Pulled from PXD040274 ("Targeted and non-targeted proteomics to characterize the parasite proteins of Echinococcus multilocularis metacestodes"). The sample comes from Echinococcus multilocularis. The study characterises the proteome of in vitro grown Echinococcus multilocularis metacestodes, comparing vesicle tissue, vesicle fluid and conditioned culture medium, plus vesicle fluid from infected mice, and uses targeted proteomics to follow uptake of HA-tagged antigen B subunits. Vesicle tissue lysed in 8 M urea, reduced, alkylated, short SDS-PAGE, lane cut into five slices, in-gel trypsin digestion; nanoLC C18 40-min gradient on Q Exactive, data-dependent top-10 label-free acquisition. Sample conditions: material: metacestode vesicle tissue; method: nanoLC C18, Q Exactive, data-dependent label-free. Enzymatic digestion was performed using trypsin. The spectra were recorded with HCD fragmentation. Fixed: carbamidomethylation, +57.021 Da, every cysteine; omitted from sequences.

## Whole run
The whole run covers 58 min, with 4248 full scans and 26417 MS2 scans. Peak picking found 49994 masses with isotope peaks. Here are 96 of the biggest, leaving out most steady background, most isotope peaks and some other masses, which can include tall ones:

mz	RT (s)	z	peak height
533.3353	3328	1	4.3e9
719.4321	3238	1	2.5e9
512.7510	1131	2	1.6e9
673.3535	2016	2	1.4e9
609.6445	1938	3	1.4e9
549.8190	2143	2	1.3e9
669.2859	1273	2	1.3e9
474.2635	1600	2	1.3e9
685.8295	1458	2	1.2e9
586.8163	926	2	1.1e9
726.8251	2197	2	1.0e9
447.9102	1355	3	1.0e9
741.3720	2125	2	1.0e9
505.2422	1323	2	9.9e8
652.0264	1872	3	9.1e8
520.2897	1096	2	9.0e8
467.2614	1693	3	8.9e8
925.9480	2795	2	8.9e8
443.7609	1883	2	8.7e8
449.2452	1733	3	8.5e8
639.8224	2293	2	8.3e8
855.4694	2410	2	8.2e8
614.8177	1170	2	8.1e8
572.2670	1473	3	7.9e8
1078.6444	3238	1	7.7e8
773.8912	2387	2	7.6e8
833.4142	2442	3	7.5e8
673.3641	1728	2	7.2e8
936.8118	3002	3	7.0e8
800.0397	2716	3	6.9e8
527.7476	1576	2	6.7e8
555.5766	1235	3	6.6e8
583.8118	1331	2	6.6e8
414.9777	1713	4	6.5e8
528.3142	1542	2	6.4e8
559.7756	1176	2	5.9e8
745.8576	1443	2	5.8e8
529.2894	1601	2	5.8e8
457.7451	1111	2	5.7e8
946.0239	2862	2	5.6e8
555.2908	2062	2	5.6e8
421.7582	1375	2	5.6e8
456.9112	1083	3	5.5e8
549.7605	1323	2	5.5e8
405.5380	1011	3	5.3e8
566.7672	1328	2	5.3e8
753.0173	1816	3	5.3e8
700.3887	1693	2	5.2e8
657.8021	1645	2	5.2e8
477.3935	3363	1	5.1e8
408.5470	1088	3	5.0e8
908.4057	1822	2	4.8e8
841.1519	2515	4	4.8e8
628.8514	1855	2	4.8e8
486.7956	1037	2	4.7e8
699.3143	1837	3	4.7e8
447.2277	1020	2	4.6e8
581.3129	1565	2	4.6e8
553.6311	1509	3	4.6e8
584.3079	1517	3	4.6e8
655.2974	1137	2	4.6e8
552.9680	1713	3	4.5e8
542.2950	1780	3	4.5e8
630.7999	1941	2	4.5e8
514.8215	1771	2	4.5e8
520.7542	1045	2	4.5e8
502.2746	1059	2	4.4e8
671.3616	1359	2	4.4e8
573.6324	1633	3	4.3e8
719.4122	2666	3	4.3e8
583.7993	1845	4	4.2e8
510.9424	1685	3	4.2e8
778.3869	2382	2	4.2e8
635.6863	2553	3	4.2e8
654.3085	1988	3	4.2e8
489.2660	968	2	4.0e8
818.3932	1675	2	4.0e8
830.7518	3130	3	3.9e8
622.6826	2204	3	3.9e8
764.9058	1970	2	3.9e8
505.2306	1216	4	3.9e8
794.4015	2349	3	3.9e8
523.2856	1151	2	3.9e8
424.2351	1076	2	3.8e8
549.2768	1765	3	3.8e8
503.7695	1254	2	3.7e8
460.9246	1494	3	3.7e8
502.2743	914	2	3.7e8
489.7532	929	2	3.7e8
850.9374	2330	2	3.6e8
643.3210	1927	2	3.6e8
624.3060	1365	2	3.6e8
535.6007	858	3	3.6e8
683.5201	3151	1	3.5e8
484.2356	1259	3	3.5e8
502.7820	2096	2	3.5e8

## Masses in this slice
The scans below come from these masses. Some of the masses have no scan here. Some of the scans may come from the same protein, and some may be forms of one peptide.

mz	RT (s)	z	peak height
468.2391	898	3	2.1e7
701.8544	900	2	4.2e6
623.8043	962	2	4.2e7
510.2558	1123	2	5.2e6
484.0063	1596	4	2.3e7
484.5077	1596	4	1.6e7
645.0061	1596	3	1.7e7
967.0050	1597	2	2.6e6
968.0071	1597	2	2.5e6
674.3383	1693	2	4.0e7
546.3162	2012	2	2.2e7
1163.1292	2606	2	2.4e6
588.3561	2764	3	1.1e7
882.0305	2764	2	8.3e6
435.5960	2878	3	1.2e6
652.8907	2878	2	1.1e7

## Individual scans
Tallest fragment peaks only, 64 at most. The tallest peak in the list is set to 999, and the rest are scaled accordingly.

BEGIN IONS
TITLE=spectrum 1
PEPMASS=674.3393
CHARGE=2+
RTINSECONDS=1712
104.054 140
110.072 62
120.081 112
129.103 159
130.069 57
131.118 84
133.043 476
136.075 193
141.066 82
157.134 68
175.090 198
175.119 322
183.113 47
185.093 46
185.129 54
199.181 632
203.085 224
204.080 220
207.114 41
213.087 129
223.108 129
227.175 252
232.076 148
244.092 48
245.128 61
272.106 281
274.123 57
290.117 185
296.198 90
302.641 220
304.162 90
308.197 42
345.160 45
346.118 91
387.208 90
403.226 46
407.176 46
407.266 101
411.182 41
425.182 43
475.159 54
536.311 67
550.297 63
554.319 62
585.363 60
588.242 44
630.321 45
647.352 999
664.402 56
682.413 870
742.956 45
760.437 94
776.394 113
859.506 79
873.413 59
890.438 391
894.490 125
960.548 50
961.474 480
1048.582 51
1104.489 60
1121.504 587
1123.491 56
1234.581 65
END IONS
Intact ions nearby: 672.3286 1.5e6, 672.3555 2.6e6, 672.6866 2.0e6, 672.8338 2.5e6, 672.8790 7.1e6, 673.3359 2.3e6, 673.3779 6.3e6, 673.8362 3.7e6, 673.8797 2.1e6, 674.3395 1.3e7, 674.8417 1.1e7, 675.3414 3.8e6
Identified fragments: 175.119 -> y1 +R | 304.162 -> y2 +E | 403.226 -> y3 +V | 550.297 -> y4 +F | 647.352 -> y5 +P | 776.394 -> y6 +E | 890.438 -> y7 +N | 961.474 -> y8 +A | 1121.504 -> y9 +C | 1234.581 -> y10 +L | 227.175 -> b2 +IL | 387.208 -> b3 +C | 630.321 -> y5-NH3 | 873.413 -> y7-NH3 | 199.181 -> a2 | 204.080 -> int CA-CO | 232.076 -> int CA | 244.092 -> int NE | 245.128 -> int PF | 274.123 -> int LC | 345.160 -> int LCA | 346.118 -> int CAN | 475.159 -> int CANE | 120.081 -> imm(F) | 133.043 -> imm(C(cam))
Best match: ILCANEPFVER
Probability: 99%
Another precursor seems to contribute: MASYPDPPLVEK (2+, m/z 673.84): 203.085 -> b2 | 290.117 -> b3 | 585.363 -> y5 | 682.413 -> y6 | 894.490 -> y8

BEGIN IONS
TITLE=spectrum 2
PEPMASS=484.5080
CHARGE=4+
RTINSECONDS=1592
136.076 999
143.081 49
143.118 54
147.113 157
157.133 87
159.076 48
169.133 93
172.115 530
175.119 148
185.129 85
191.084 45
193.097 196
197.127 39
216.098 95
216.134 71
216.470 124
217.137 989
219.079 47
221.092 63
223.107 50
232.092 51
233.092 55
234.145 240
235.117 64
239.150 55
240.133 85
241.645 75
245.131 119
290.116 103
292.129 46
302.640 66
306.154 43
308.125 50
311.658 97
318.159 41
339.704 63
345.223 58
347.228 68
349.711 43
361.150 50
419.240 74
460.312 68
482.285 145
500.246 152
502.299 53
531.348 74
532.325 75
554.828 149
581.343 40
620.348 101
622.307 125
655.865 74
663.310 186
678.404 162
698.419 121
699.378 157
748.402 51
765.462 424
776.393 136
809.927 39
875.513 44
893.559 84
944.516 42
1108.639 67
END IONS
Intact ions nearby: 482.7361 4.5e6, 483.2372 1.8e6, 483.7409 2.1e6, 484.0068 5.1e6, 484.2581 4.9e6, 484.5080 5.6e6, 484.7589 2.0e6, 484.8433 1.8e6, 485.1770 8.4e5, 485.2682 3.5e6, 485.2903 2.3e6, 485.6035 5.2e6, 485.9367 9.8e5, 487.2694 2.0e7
Identified fragments: 147.113 -> y1 +K | 234.145 -> y2 +S | 347.228 -> y3 +L | 460.312 -> y4 +L | 531.348 -> y5 +A | 765.462 -> y7 +PH | 893.559 -> y8 +K | 1108.639 -> y10 +SQ | 554.828 -> y10^2 | 620.348 -> y11^2 +M | 655.865 -> y12^2 +A | 699.378 -> y13^2 +S | 245.131 -> b2 +MI | 216.134 -> y2-H2O | 502.299 -> y9-H2O^2 | 217.137 -> a2 | 157.133 -> int IA-CO | 159.076 -> int SA | 185.129 -> int IA | 191.084 -> int MS-CO | 193.097 -> int GY-CO | 216.098 -> int SQ | 219.079 -> int MS | 221.092 -> int GY | 235.117 -> int PH | 290.116 -> int SAM | 292.129 -> int AGY | 306.154 -> int PHA | 308.125 -> int GYS | 419.240 -> int PHAL | 532.325 -> int PHALL | 136.076 -> imm(Y)
Best match: MIAGYSAMSQKPHALLSK selected as M+2
Probability: 99%

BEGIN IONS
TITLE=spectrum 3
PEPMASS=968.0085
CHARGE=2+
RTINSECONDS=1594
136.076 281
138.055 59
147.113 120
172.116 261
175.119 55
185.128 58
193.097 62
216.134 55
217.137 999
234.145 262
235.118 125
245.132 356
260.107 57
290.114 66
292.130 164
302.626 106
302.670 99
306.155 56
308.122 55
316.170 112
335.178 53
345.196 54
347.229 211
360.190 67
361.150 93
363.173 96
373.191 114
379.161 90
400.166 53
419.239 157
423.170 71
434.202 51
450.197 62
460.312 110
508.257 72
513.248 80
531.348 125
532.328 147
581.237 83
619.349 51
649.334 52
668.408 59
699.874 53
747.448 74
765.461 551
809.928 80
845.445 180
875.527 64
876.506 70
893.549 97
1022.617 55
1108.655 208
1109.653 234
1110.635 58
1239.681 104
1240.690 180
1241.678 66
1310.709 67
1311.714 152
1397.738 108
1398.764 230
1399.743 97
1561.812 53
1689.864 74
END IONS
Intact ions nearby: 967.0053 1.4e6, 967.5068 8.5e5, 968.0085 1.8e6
Identified fragments: 147.113 -> y1 +K | 234.145 -> y2 +S | 347.229 -> y3 +L | 460.312 -> y4 +L | 531.348 -> y5 +A | 668.408 -> y6 +H | 765.461 -> y7 +P | 893.549 -> y8 +K | 1108.655 -> y10 +SQ | 1239.681 -> y11 +M | 1310.709 -> y12 +A | 1397.738 -> y13 +S | 245.132 -> b2 +MI | 316.170 -> b3 +A | 373.191 -> b4 +G | 216.134 -> y2-H2O | 747.448 -> y7-H2O | 217.137 -> a2 | 345.196 -> a4 | 185.128 -> int IA | 235.118 -> int PH | 290.114 -> int SAM | 292.130 -> int AGY | 306.155 -> int PHA | 308.122 -> int GYS | 379.161 -> int AGYS | 419.239 -> int PHAL | 136.076 -> imm(Y) | 1109.653 -> y10 isotope | 1240.690 -> y11 isotope | 1311.714 -> y12 isotope
Best match: MIAGYSAMSQKPHALLSK selected as M+2
Probability: 95%

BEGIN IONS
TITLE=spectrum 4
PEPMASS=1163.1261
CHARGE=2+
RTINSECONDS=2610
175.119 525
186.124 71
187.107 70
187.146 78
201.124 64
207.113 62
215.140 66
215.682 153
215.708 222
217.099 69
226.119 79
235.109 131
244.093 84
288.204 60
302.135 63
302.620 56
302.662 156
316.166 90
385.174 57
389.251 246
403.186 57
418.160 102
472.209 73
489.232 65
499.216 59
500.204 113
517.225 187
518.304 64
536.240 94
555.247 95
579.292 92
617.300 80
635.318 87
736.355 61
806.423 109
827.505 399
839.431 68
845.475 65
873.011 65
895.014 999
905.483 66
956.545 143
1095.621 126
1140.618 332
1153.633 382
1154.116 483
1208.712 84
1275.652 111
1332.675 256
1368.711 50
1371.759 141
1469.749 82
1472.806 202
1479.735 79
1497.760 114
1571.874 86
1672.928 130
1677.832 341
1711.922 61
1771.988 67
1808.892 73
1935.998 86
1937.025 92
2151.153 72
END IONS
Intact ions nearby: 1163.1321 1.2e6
Identified fragments: 175.119 -> y1 +R | 288.204 -> y2 +L | 389.251 -> y3 +T | 827.505 -> y7 | 956.545 -> y8 +E | 845.475 -> y14^2 | 895.014 -> y15^2 +V | 235.109 -> b2 +FS | 536.240 -> b5 +VSD | 736.355 -> b7 +VT | 1368.711 -> b12 | 1497.760 -> b13 +E | 1935.998 -> b17 | 1095.621 -> y9-NH3 | 1208.712 -> y10-NH3 | 1371.759 -> y11-NH3 | 1472.806 -> y12-NH3 | 1571.874 -> y13-NH3 | 1672.928 -> y14-NH3 | 1771.988 -> y15-NH3 | 217.099 -> b2-H2O | 316.166 -> b3-H2O | 617.300 -> b6-H2O | 1479.735 -> b13-H2O | 207.113 -> a2 | 1153.633 -> p-H2O^2 | 1154.116 -> p-NH3^2 | 187.107 -> int SV | 187.146 -> int TL-CO | 201.124 -> int VT | 215.140 -> int TL | 302.135 -> int VSD
Best match: FSVSDVTVTYLREPVIETLR selected as M+1
Probability: 90%

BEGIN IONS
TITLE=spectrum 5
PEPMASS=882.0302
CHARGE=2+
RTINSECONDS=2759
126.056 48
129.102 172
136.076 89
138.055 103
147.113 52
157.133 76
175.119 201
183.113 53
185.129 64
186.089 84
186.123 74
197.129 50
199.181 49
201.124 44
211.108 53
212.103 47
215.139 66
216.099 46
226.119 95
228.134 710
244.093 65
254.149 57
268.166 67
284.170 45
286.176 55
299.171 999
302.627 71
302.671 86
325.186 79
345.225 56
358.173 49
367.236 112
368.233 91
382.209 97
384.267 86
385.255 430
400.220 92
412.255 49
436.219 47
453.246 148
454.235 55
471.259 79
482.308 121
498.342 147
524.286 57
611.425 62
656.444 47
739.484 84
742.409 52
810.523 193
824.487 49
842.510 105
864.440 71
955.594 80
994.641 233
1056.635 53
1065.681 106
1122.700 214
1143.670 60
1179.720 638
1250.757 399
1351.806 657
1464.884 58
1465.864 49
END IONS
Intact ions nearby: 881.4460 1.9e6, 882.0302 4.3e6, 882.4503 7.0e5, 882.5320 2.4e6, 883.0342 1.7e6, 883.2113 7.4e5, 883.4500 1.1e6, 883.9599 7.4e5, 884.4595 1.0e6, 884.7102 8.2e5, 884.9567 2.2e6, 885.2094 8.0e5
Identified fragments: 175.119 -> y1 +R | 385.255 -> y3 +PI | 498.342 -> y4 +L | 611.425 -> y5 +I | 739.484 -> y6 +Q | 810.523 -> y7 +A | 994.641 -> y9 +LA | 1065.681 -> y10 +A | 1122.700 -> y11 +G | 1179.720 -> y12 +G | 1250.757 -> y13 +A | 1351.806 -> y14 +T | 1464.884 -> y15 +I | 228.134 -> b2 +LN | 299.171 -> b3 +A | 412.255 -> b4 +I | 368.233 -> y3-NH3 | 211.108 -> b2-NH3 | 157.133 -> int AI-CO | 185.129 -> int AI | 186.089 -> int NA | 197.129 -> int IT-H2O | 215.139 -> int IT | 268.166 -> int AIT-H2O | 286.176 -> int AIT | 400.220 -> int NAIT
Best match: LNAITAGGALAAQILPIR
Probability: 99%
Another precursor seems to contribute: SGETEDSTIADIVVGLR (2+, m/z 881.45): 345.225 -> y3 | 656.444 -> y6 | 842.510 -> y8 | 955.594 -> y9 | 1056.635 -> y10 | 1143.670 -> y11

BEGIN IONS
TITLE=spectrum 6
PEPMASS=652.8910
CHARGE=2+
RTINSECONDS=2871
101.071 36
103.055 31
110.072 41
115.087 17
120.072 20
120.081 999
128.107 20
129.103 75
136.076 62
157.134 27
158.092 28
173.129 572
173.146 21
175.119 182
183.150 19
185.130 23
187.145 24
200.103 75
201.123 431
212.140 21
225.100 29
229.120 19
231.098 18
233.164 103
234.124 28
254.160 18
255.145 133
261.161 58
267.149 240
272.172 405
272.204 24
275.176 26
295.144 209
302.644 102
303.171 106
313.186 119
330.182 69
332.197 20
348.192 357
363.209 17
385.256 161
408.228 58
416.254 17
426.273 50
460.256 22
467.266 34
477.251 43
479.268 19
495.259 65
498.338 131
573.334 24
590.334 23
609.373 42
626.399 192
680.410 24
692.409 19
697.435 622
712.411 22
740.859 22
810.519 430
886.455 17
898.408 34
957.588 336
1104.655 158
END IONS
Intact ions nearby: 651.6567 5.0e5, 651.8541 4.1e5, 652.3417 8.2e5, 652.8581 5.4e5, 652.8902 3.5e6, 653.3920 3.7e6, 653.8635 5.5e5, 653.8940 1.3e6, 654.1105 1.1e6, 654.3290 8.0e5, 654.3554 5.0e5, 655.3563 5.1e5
Identified fragments: 175.119 -> y1 +R | 272.172 -> y2 +P | 385.256 -> y3 +I | 498.338 -> y4 +I | 626.399 -> y5 +Q | 697.435 -> y6 +A | 810.519 -> y7 +I | 957.588 -> y8 +F | 1104.655 -> y9 +F | 609.373 -> y10^2 +L | 201.123 -> b2 +SL | 348.192 -> b3 +F | 495.259 -> b4 +F | 158.092 -> y1-NH3 | 254.160 -> y2-H2O | 255.145 -> y2-NH3 | 680.410 -> y6-NH3 | 330.182 -> b3-H2O | 477.251 -> b4-H2O | 590.334 -> b5-H2O | 173.129 -> a2 | 467.266 -> a4 | 157.134 -> int IA-CO | 185.130 -> int IA | 200.103 -> int AQ | 233.164 -> int LF-CO | 261.161 -> int LF | 267.149 -> int FF-CO | 295.144 -> int FF | 313.186 -> int IAQ | 332.197 -> int FIA | 408.228 -> int LFF | 426.273 -> int IAQI | 460.256 -> int FIAQ | 479.268 -> int FFIA | 101.071 -> imm(Q) | 120.081 -> imm(F)
Best match: SLFFIAQIIPR
Probability: 99%

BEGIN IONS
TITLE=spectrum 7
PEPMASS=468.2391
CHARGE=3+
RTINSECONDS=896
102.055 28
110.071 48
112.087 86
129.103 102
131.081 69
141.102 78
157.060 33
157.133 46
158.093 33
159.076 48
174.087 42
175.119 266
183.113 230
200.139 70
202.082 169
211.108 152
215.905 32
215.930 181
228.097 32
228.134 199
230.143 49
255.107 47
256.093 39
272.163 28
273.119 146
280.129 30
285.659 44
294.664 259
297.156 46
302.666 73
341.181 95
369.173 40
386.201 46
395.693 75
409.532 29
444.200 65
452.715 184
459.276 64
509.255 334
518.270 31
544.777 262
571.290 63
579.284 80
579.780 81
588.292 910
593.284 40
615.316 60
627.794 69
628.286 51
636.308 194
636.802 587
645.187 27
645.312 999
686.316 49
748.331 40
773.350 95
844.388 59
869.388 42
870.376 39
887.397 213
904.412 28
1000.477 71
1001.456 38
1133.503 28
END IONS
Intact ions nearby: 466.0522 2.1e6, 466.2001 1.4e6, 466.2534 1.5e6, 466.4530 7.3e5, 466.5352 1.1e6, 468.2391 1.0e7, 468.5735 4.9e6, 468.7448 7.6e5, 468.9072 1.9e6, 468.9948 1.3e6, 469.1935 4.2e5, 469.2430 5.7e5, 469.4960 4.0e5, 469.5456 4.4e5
Identified fragments: 175.119 -> y1 +R | 459.276 -> y3 +QR | 230.143 -> y3^2 | 294.664 -> y4^2 +E | 395.693 -> y6^2 +SD | 452.715 -> y7^2 +N | 509.255 -> y8^2 +I | 544.777 -> y9^2 +A | 588.292 -> y10^2 +S | 645.312 -> y11^2 +N | 228.134 -> b2 +IN | 386.201 -> b4 +SA | 158.093 -> y1-NH3 | 571.290 -> y4-NH3 | 285.659 -> y4-H2O^2 | 686.316 -> y5-NH3 | 773.350 -> y6-NH3 | 887.397 -> y7-NH3 | 444.200 -> y7-NH3^2 | 1000.477 -> y8-NH3 | 579.284 -> y10-H2O^2 | 579.780 -> y10-NH3^2 | 636.308 -> y11-H2O^2 | 636.802 -> y11-NH3^2 | 211.108 -> b2-NH3 | 297.156 -> b3-H2O | 369.173 -> b4-NH3 | 200.139 -> a2 | 131.081 -> int SA-CO | 159.076 -> int SA | 174.087 -> int NS-CO | 202.082 -> int NS | 255.107 -> int NSA-H2O | 272.163 -> int SAI | 273.119 -> int NSA | 102.055 -> imm(E) | 112.087 -> imm(R-NH3)
Best match: INSAINSDEQRR
Probability: 99%

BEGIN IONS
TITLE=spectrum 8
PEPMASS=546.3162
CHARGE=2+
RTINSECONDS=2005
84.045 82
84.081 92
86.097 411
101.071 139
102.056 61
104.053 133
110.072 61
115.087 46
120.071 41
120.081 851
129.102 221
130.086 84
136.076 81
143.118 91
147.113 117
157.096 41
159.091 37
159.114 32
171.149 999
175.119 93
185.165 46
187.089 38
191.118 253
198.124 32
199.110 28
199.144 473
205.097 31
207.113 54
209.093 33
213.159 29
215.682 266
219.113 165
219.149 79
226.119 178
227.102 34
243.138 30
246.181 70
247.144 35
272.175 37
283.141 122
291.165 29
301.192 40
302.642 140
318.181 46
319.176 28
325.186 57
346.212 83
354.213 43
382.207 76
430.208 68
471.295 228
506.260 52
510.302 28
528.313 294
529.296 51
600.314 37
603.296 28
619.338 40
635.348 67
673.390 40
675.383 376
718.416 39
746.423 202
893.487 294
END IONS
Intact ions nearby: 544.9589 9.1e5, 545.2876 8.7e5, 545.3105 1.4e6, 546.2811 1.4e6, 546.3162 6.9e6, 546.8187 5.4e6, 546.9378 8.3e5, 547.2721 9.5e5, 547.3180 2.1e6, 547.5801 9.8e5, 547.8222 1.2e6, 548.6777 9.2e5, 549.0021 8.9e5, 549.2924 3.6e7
Identified fragments: 147.113 -> y1 +K | 246.181 -> y2 +V | 471.295 -> y4 +PQ | 528.313 -> y5 +G | 675.383 -> y6 +F | 746.423 -> y7 +A | 893.487 -> y8 +F | 199.144 -> b2 +VV | 346.212 -> b3 +F | 129.102 -> y1-H2O | 130.086 -> y1-NH3 | 171.149 -> a2 | 191.118 -> int FA-CO | 198.124 -> int PQ-CO | 205.097 -> int FG | 219.113 -> int FA | 219.149 -> int VF-CO | 226.119 -> int PQ | 247.144 -> int VF | 283.141 -> int GPQ | 318.181 -> int VFA | 325.186 -> int PQV | 382.207 -> int GPQV | 430.208 -> int FGPQ | 84.045 -> imm(Q-NH3) | 84.081 -> imm(K-NH3) | 101.071 -> imm(Q) | 120.081 -> imm(F)
Best match: VVFAFGPQVK
Probability: 99%

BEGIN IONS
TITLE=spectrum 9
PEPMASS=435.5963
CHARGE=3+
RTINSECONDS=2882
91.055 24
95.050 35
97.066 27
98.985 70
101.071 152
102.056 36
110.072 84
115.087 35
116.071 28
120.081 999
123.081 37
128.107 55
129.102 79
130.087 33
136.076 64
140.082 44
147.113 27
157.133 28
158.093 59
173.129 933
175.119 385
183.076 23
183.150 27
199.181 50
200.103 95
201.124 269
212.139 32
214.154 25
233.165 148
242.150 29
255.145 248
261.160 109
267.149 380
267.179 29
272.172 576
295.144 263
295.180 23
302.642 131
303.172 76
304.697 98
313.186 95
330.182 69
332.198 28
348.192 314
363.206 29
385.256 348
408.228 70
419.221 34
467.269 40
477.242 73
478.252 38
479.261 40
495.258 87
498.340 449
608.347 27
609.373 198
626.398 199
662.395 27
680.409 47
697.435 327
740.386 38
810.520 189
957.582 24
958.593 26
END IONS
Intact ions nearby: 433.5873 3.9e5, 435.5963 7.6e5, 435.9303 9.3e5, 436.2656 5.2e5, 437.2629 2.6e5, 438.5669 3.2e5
The same neutral mass as scan 6, in a different charge state and at about the same time. Recurring here: scan 6's y2, y3, y4, y5, y6, y7, y8 and y10^2.
Identified fragments: 175.119 -> y1 +R | 272.172 -> y2 +P | 385.256 -> y3 +I | 498.340 -> y4 +I | 626.398 -> y5 +Q | 697.435 -> y6 +A | 810.520 -> y7 +I | 957.582 -> y8 +F | 609.373 -> y10^2 +LF | 201.124 -> b2 +SL | 348.192 -> b3 +F | 495.258 -> b4 +F | 608.347 -> b5 +I | 158.093 -> y1-NH3 | 255.145 -> y2-NH3 | 680.409 -> y6-NH3 | 330.182 -> b3-H2O | 173.129 -> a2 | 467.269 -> a4 | 200.103 -> int AQ | 214.154 -> int QI-CO | 233.165 -> int LF-CO | 242.150 -> int QI | 261.160 -> int LF | 267.149 -> int FF-CO | 295.144 -> int FF | 313.186 -> int IAQ | 332.198 -> int FIA | 408.228 -> int LFF | 101.071 -> imm(Q) | 120.081 -> imm(F) | 958.593 -> y8 isotope
Best match: SLFFIAQIIPR
Probability: 99%

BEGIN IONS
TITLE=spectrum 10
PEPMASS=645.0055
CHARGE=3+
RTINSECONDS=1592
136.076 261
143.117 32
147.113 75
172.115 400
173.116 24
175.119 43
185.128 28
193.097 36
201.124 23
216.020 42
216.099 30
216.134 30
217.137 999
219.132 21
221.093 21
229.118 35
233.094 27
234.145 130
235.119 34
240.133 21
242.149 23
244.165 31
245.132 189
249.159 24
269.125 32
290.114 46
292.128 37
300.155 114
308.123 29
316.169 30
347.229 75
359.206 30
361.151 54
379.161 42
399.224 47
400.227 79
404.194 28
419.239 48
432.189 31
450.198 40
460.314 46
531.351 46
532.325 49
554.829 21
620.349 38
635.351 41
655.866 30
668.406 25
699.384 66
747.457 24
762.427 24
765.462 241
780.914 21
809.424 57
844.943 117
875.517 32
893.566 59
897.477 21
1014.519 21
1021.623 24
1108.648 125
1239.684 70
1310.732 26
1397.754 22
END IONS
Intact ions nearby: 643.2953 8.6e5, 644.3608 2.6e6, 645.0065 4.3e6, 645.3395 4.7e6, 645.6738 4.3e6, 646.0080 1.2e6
Identified fragments: 147.113 -> y1 +K | 234.145 -> y2 +S | 347.229 -> y3 +L | 460.314 -> y4 +L | 531.351 -> y5 +A | 668.406 -> y6 +H | 765.462 -> y7 +P | 1021.623 -> y9 +QK | 1108.648 -> y10 +S | 554.829 -> y10^2 | 1239.684 -> y11 +M | 620.349 -> y11^2 | 1310.732 -> y12 +A | 655.866 -> y12^2 | 1397.754 -> y13 +S | 699.384 -> y13^2 | 780.914 -> y14^2 +Y | 809.424 -> y15^2 +G | 844.943 -> y16^2 +A | 245.132 -> b2 +MI | 316.169 -> b3 +A | 216.134 -> y2-H2O | 747.457 -> y7-H2O | 217.137 -> a2 | 185.128 -> int IA | 193.097 -> int GY-CO | 201.124 -> int LS | 216.099 -> int SQ | 221.093 -> int GY | 235.119 -> int PH | 242.149 -> int IAG | 290.114 -> int GYS-H2O | 292.128 -> int AGY | 308.123 -> int GYS | 379.161 -> int AGYS | 419.239 -> int PHAL | 532.325 -> int PHALL | 136.076 -> imm(Y)
Best match: MIAGYSAMSQKPHALLSK
Probability: 99%

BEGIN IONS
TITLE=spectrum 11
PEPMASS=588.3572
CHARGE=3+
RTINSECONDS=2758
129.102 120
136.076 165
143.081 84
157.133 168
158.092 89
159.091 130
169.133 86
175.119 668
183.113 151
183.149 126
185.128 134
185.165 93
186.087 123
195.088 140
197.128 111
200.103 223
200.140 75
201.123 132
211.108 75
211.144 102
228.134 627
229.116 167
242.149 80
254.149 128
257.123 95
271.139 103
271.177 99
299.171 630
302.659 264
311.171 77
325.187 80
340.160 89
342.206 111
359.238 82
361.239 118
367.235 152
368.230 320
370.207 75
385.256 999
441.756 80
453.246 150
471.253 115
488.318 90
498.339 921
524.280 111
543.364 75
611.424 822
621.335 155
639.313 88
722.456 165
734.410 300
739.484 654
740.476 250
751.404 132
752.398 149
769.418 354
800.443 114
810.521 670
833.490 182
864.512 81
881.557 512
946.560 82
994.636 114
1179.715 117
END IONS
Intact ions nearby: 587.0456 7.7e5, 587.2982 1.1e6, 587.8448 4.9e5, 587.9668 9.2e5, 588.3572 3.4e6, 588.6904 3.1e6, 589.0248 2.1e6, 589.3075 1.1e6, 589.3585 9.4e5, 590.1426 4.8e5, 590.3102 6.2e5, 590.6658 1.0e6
The same neutral mass as scan 5, at another charge and at about the same time. Recurring here: that scan's y1, y3, y4, y5, y6, y7, y9 and y12.
Identified fragments: 175.119 -> y1 +R | 385.256 -> y3 +PI | 498.339 -> y4 +L | 611.424 -> y5 +I | 739.484 -> y6 +Q | 810.521 -> y7 +A | 881.557 -> y8 +A | 994.636 -> y9 +L | 1179.715 -> y12 +GGA | 228.134 -> b2 +LN | 299.171 -> b3 +A | 769.418 -> b9 | 158.092 -> y1-NH3 | 368.230 -> y3-NH3 | 722.456 -> y6-NH3 | 211.108 -> b2-NH3 | 751.404 -> b9-H2O | 752.398 -> b9-NH3 | 200.140 -> a2 | 271.177 -> a3 | 143.081 -> int AA | 157.133 -> int AI-CO | 183.149 -> int LP-CO | 185.128 -> int AI | 186.087 -> int NA | 200.103 -> int AQ | 211.144 -> int LP | 242.149 -> int QI | 257.123 -> int AGGA | 271.139 -> int AAQ
Best match: LNAITAGGALAAQILPIR
Probability: 99%

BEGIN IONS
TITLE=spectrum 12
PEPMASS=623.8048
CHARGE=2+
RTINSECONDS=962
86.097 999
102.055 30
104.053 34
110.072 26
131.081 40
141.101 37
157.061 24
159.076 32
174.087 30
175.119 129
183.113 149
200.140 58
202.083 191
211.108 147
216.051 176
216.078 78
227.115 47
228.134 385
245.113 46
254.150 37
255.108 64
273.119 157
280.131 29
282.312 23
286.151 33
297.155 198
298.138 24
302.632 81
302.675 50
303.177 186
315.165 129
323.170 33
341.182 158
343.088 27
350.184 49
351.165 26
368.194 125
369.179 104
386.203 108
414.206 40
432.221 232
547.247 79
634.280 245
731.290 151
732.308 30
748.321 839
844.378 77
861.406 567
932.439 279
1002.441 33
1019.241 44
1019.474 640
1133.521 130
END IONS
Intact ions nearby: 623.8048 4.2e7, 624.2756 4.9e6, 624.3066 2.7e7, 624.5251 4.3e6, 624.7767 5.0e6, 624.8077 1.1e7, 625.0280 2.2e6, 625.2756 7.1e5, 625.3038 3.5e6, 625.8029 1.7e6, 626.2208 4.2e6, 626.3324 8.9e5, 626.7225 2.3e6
Against scan 7, the neutral mass is about 156.10 Da lighter. The peaks in common include scan 7's b2, b4 and y1. Moved by the same mass: scan 7's y3 to 303.177 (y2 here).
Identified fragments: 175.119 -> y1 +R | 303.177 -> y2 +Q | 432.221 -> y3 +E | 547.247 -> y4 +D | 634.280 -> y5 +S | 748.321 -> y6 +N | 861.406 -> y7 +I | 932.439 -> y8 +A | 1019.474 -> y9 +S | 1133.521 -> y10 +N | 228.134 -> b2 +IN | 315.165 -> b3 +S | 386.203 -> b4 +A | 286.151 -> y2-NH3 | 414.206 -> y3-H2O | 731.290 -> y6-NH3 | 844.378 -> y7-NH3 | 1002.441 -> y9-NH3 | 211.108 -> b2-NH3 | 297.155 -> b3-H2O | 298.138 -> b3-NH3 | 368.194 -> b4-H2O | 369.179 -> b4-NH3 | 200.140 -> a2 | 131.081 -> int SA-CO | 159.076 -> int SA | 174.087 -> int NS-CO | 202.083 -> int NS | 255.108 -> int NSA-H2O | 273.119 -> int NSA | 86.097 -> imm(L/I) | 102.055 -> imm(E)
Best match: INSAINSDEQR
Probability: 99%

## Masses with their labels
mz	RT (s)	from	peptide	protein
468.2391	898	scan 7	INSAINSDEQRR	GMP synthase (glutamine-hydrolyzing) (A0A068XUU5)
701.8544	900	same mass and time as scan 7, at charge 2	INSAINSDEQRR	GMP synthase (glutamine-hydrolyzing) (A0A068XUU5)
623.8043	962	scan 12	INSAINSDEQR	GMP synthase (glutamine-hydrolyzing) (A0A068XUU5)
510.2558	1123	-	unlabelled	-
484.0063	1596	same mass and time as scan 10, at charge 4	MIAGYSAMSQKPHALLSK	GMP synthase (glutamine-hydrolyzing) (A0A068XUU5)
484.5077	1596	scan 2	MIAGYSAMSQKPHALLSK selected as M+2	GMP synthase (glutamine-hydrolyzing) (A0A068XUU5)
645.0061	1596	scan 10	MIAGYSAMSQKPHALLSK	GMP synthase (glutamine-hydrolyzing) (A0A068XUU5)
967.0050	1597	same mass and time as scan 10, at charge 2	MIAGYSAMSQKPHALLSK	GMP synthase (glutamine-hydrolyzing) (A0A068XUU5)
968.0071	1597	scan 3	MIAGYSAMSQKPHALLSK selected as M+2	GMP synthase (glutamine-hydrolyzing) (A0A068XUU5)
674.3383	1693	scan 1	ILCANEPFVER	GMP synthase (glutamine-hydrolyzing) (A0A068XUU5)
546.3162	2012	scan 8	VVFAFGPQVK	GMP synthase (glutamine-hydrolyzing) (A0A068XUU5)
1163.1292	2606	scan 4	FSVSDVTVTYLREPVIETLR selected as M+1	GMP synthase (glutamine-hydrolyzing) (A0A068XUU5)
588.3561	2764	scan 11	LNAITAGGALAAQILPIR	GMP synthase (glutamine-hydrolyzing) (A0A068XUU5)
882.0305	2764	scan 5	LNAITAGGALAAQILPIR	GMP synthase (glutamine-hydrolyzing) (A0A068XUU5)
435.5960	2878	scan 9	SLFFIAQIIPR	GMP synthase (glutamine-hydrolyzing) (A0A068XUU5)
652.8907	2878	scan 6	SLFFIAQIIPR	GMP synthase (glutamine-hydrolyzing) (A0A068XUU5)

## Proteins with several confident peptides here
- Scans 1, 2, 3, 4, 5, 6, 7, 8, 9, 10, 11 and 12: 8 peptides of GMP synthase (glutamine-hydrolyzing) (EmuJ_001198000, A0A068XUU5). These scans cover residues 477-487, 498-545, 572-582 and 590-619 of its 725 residues.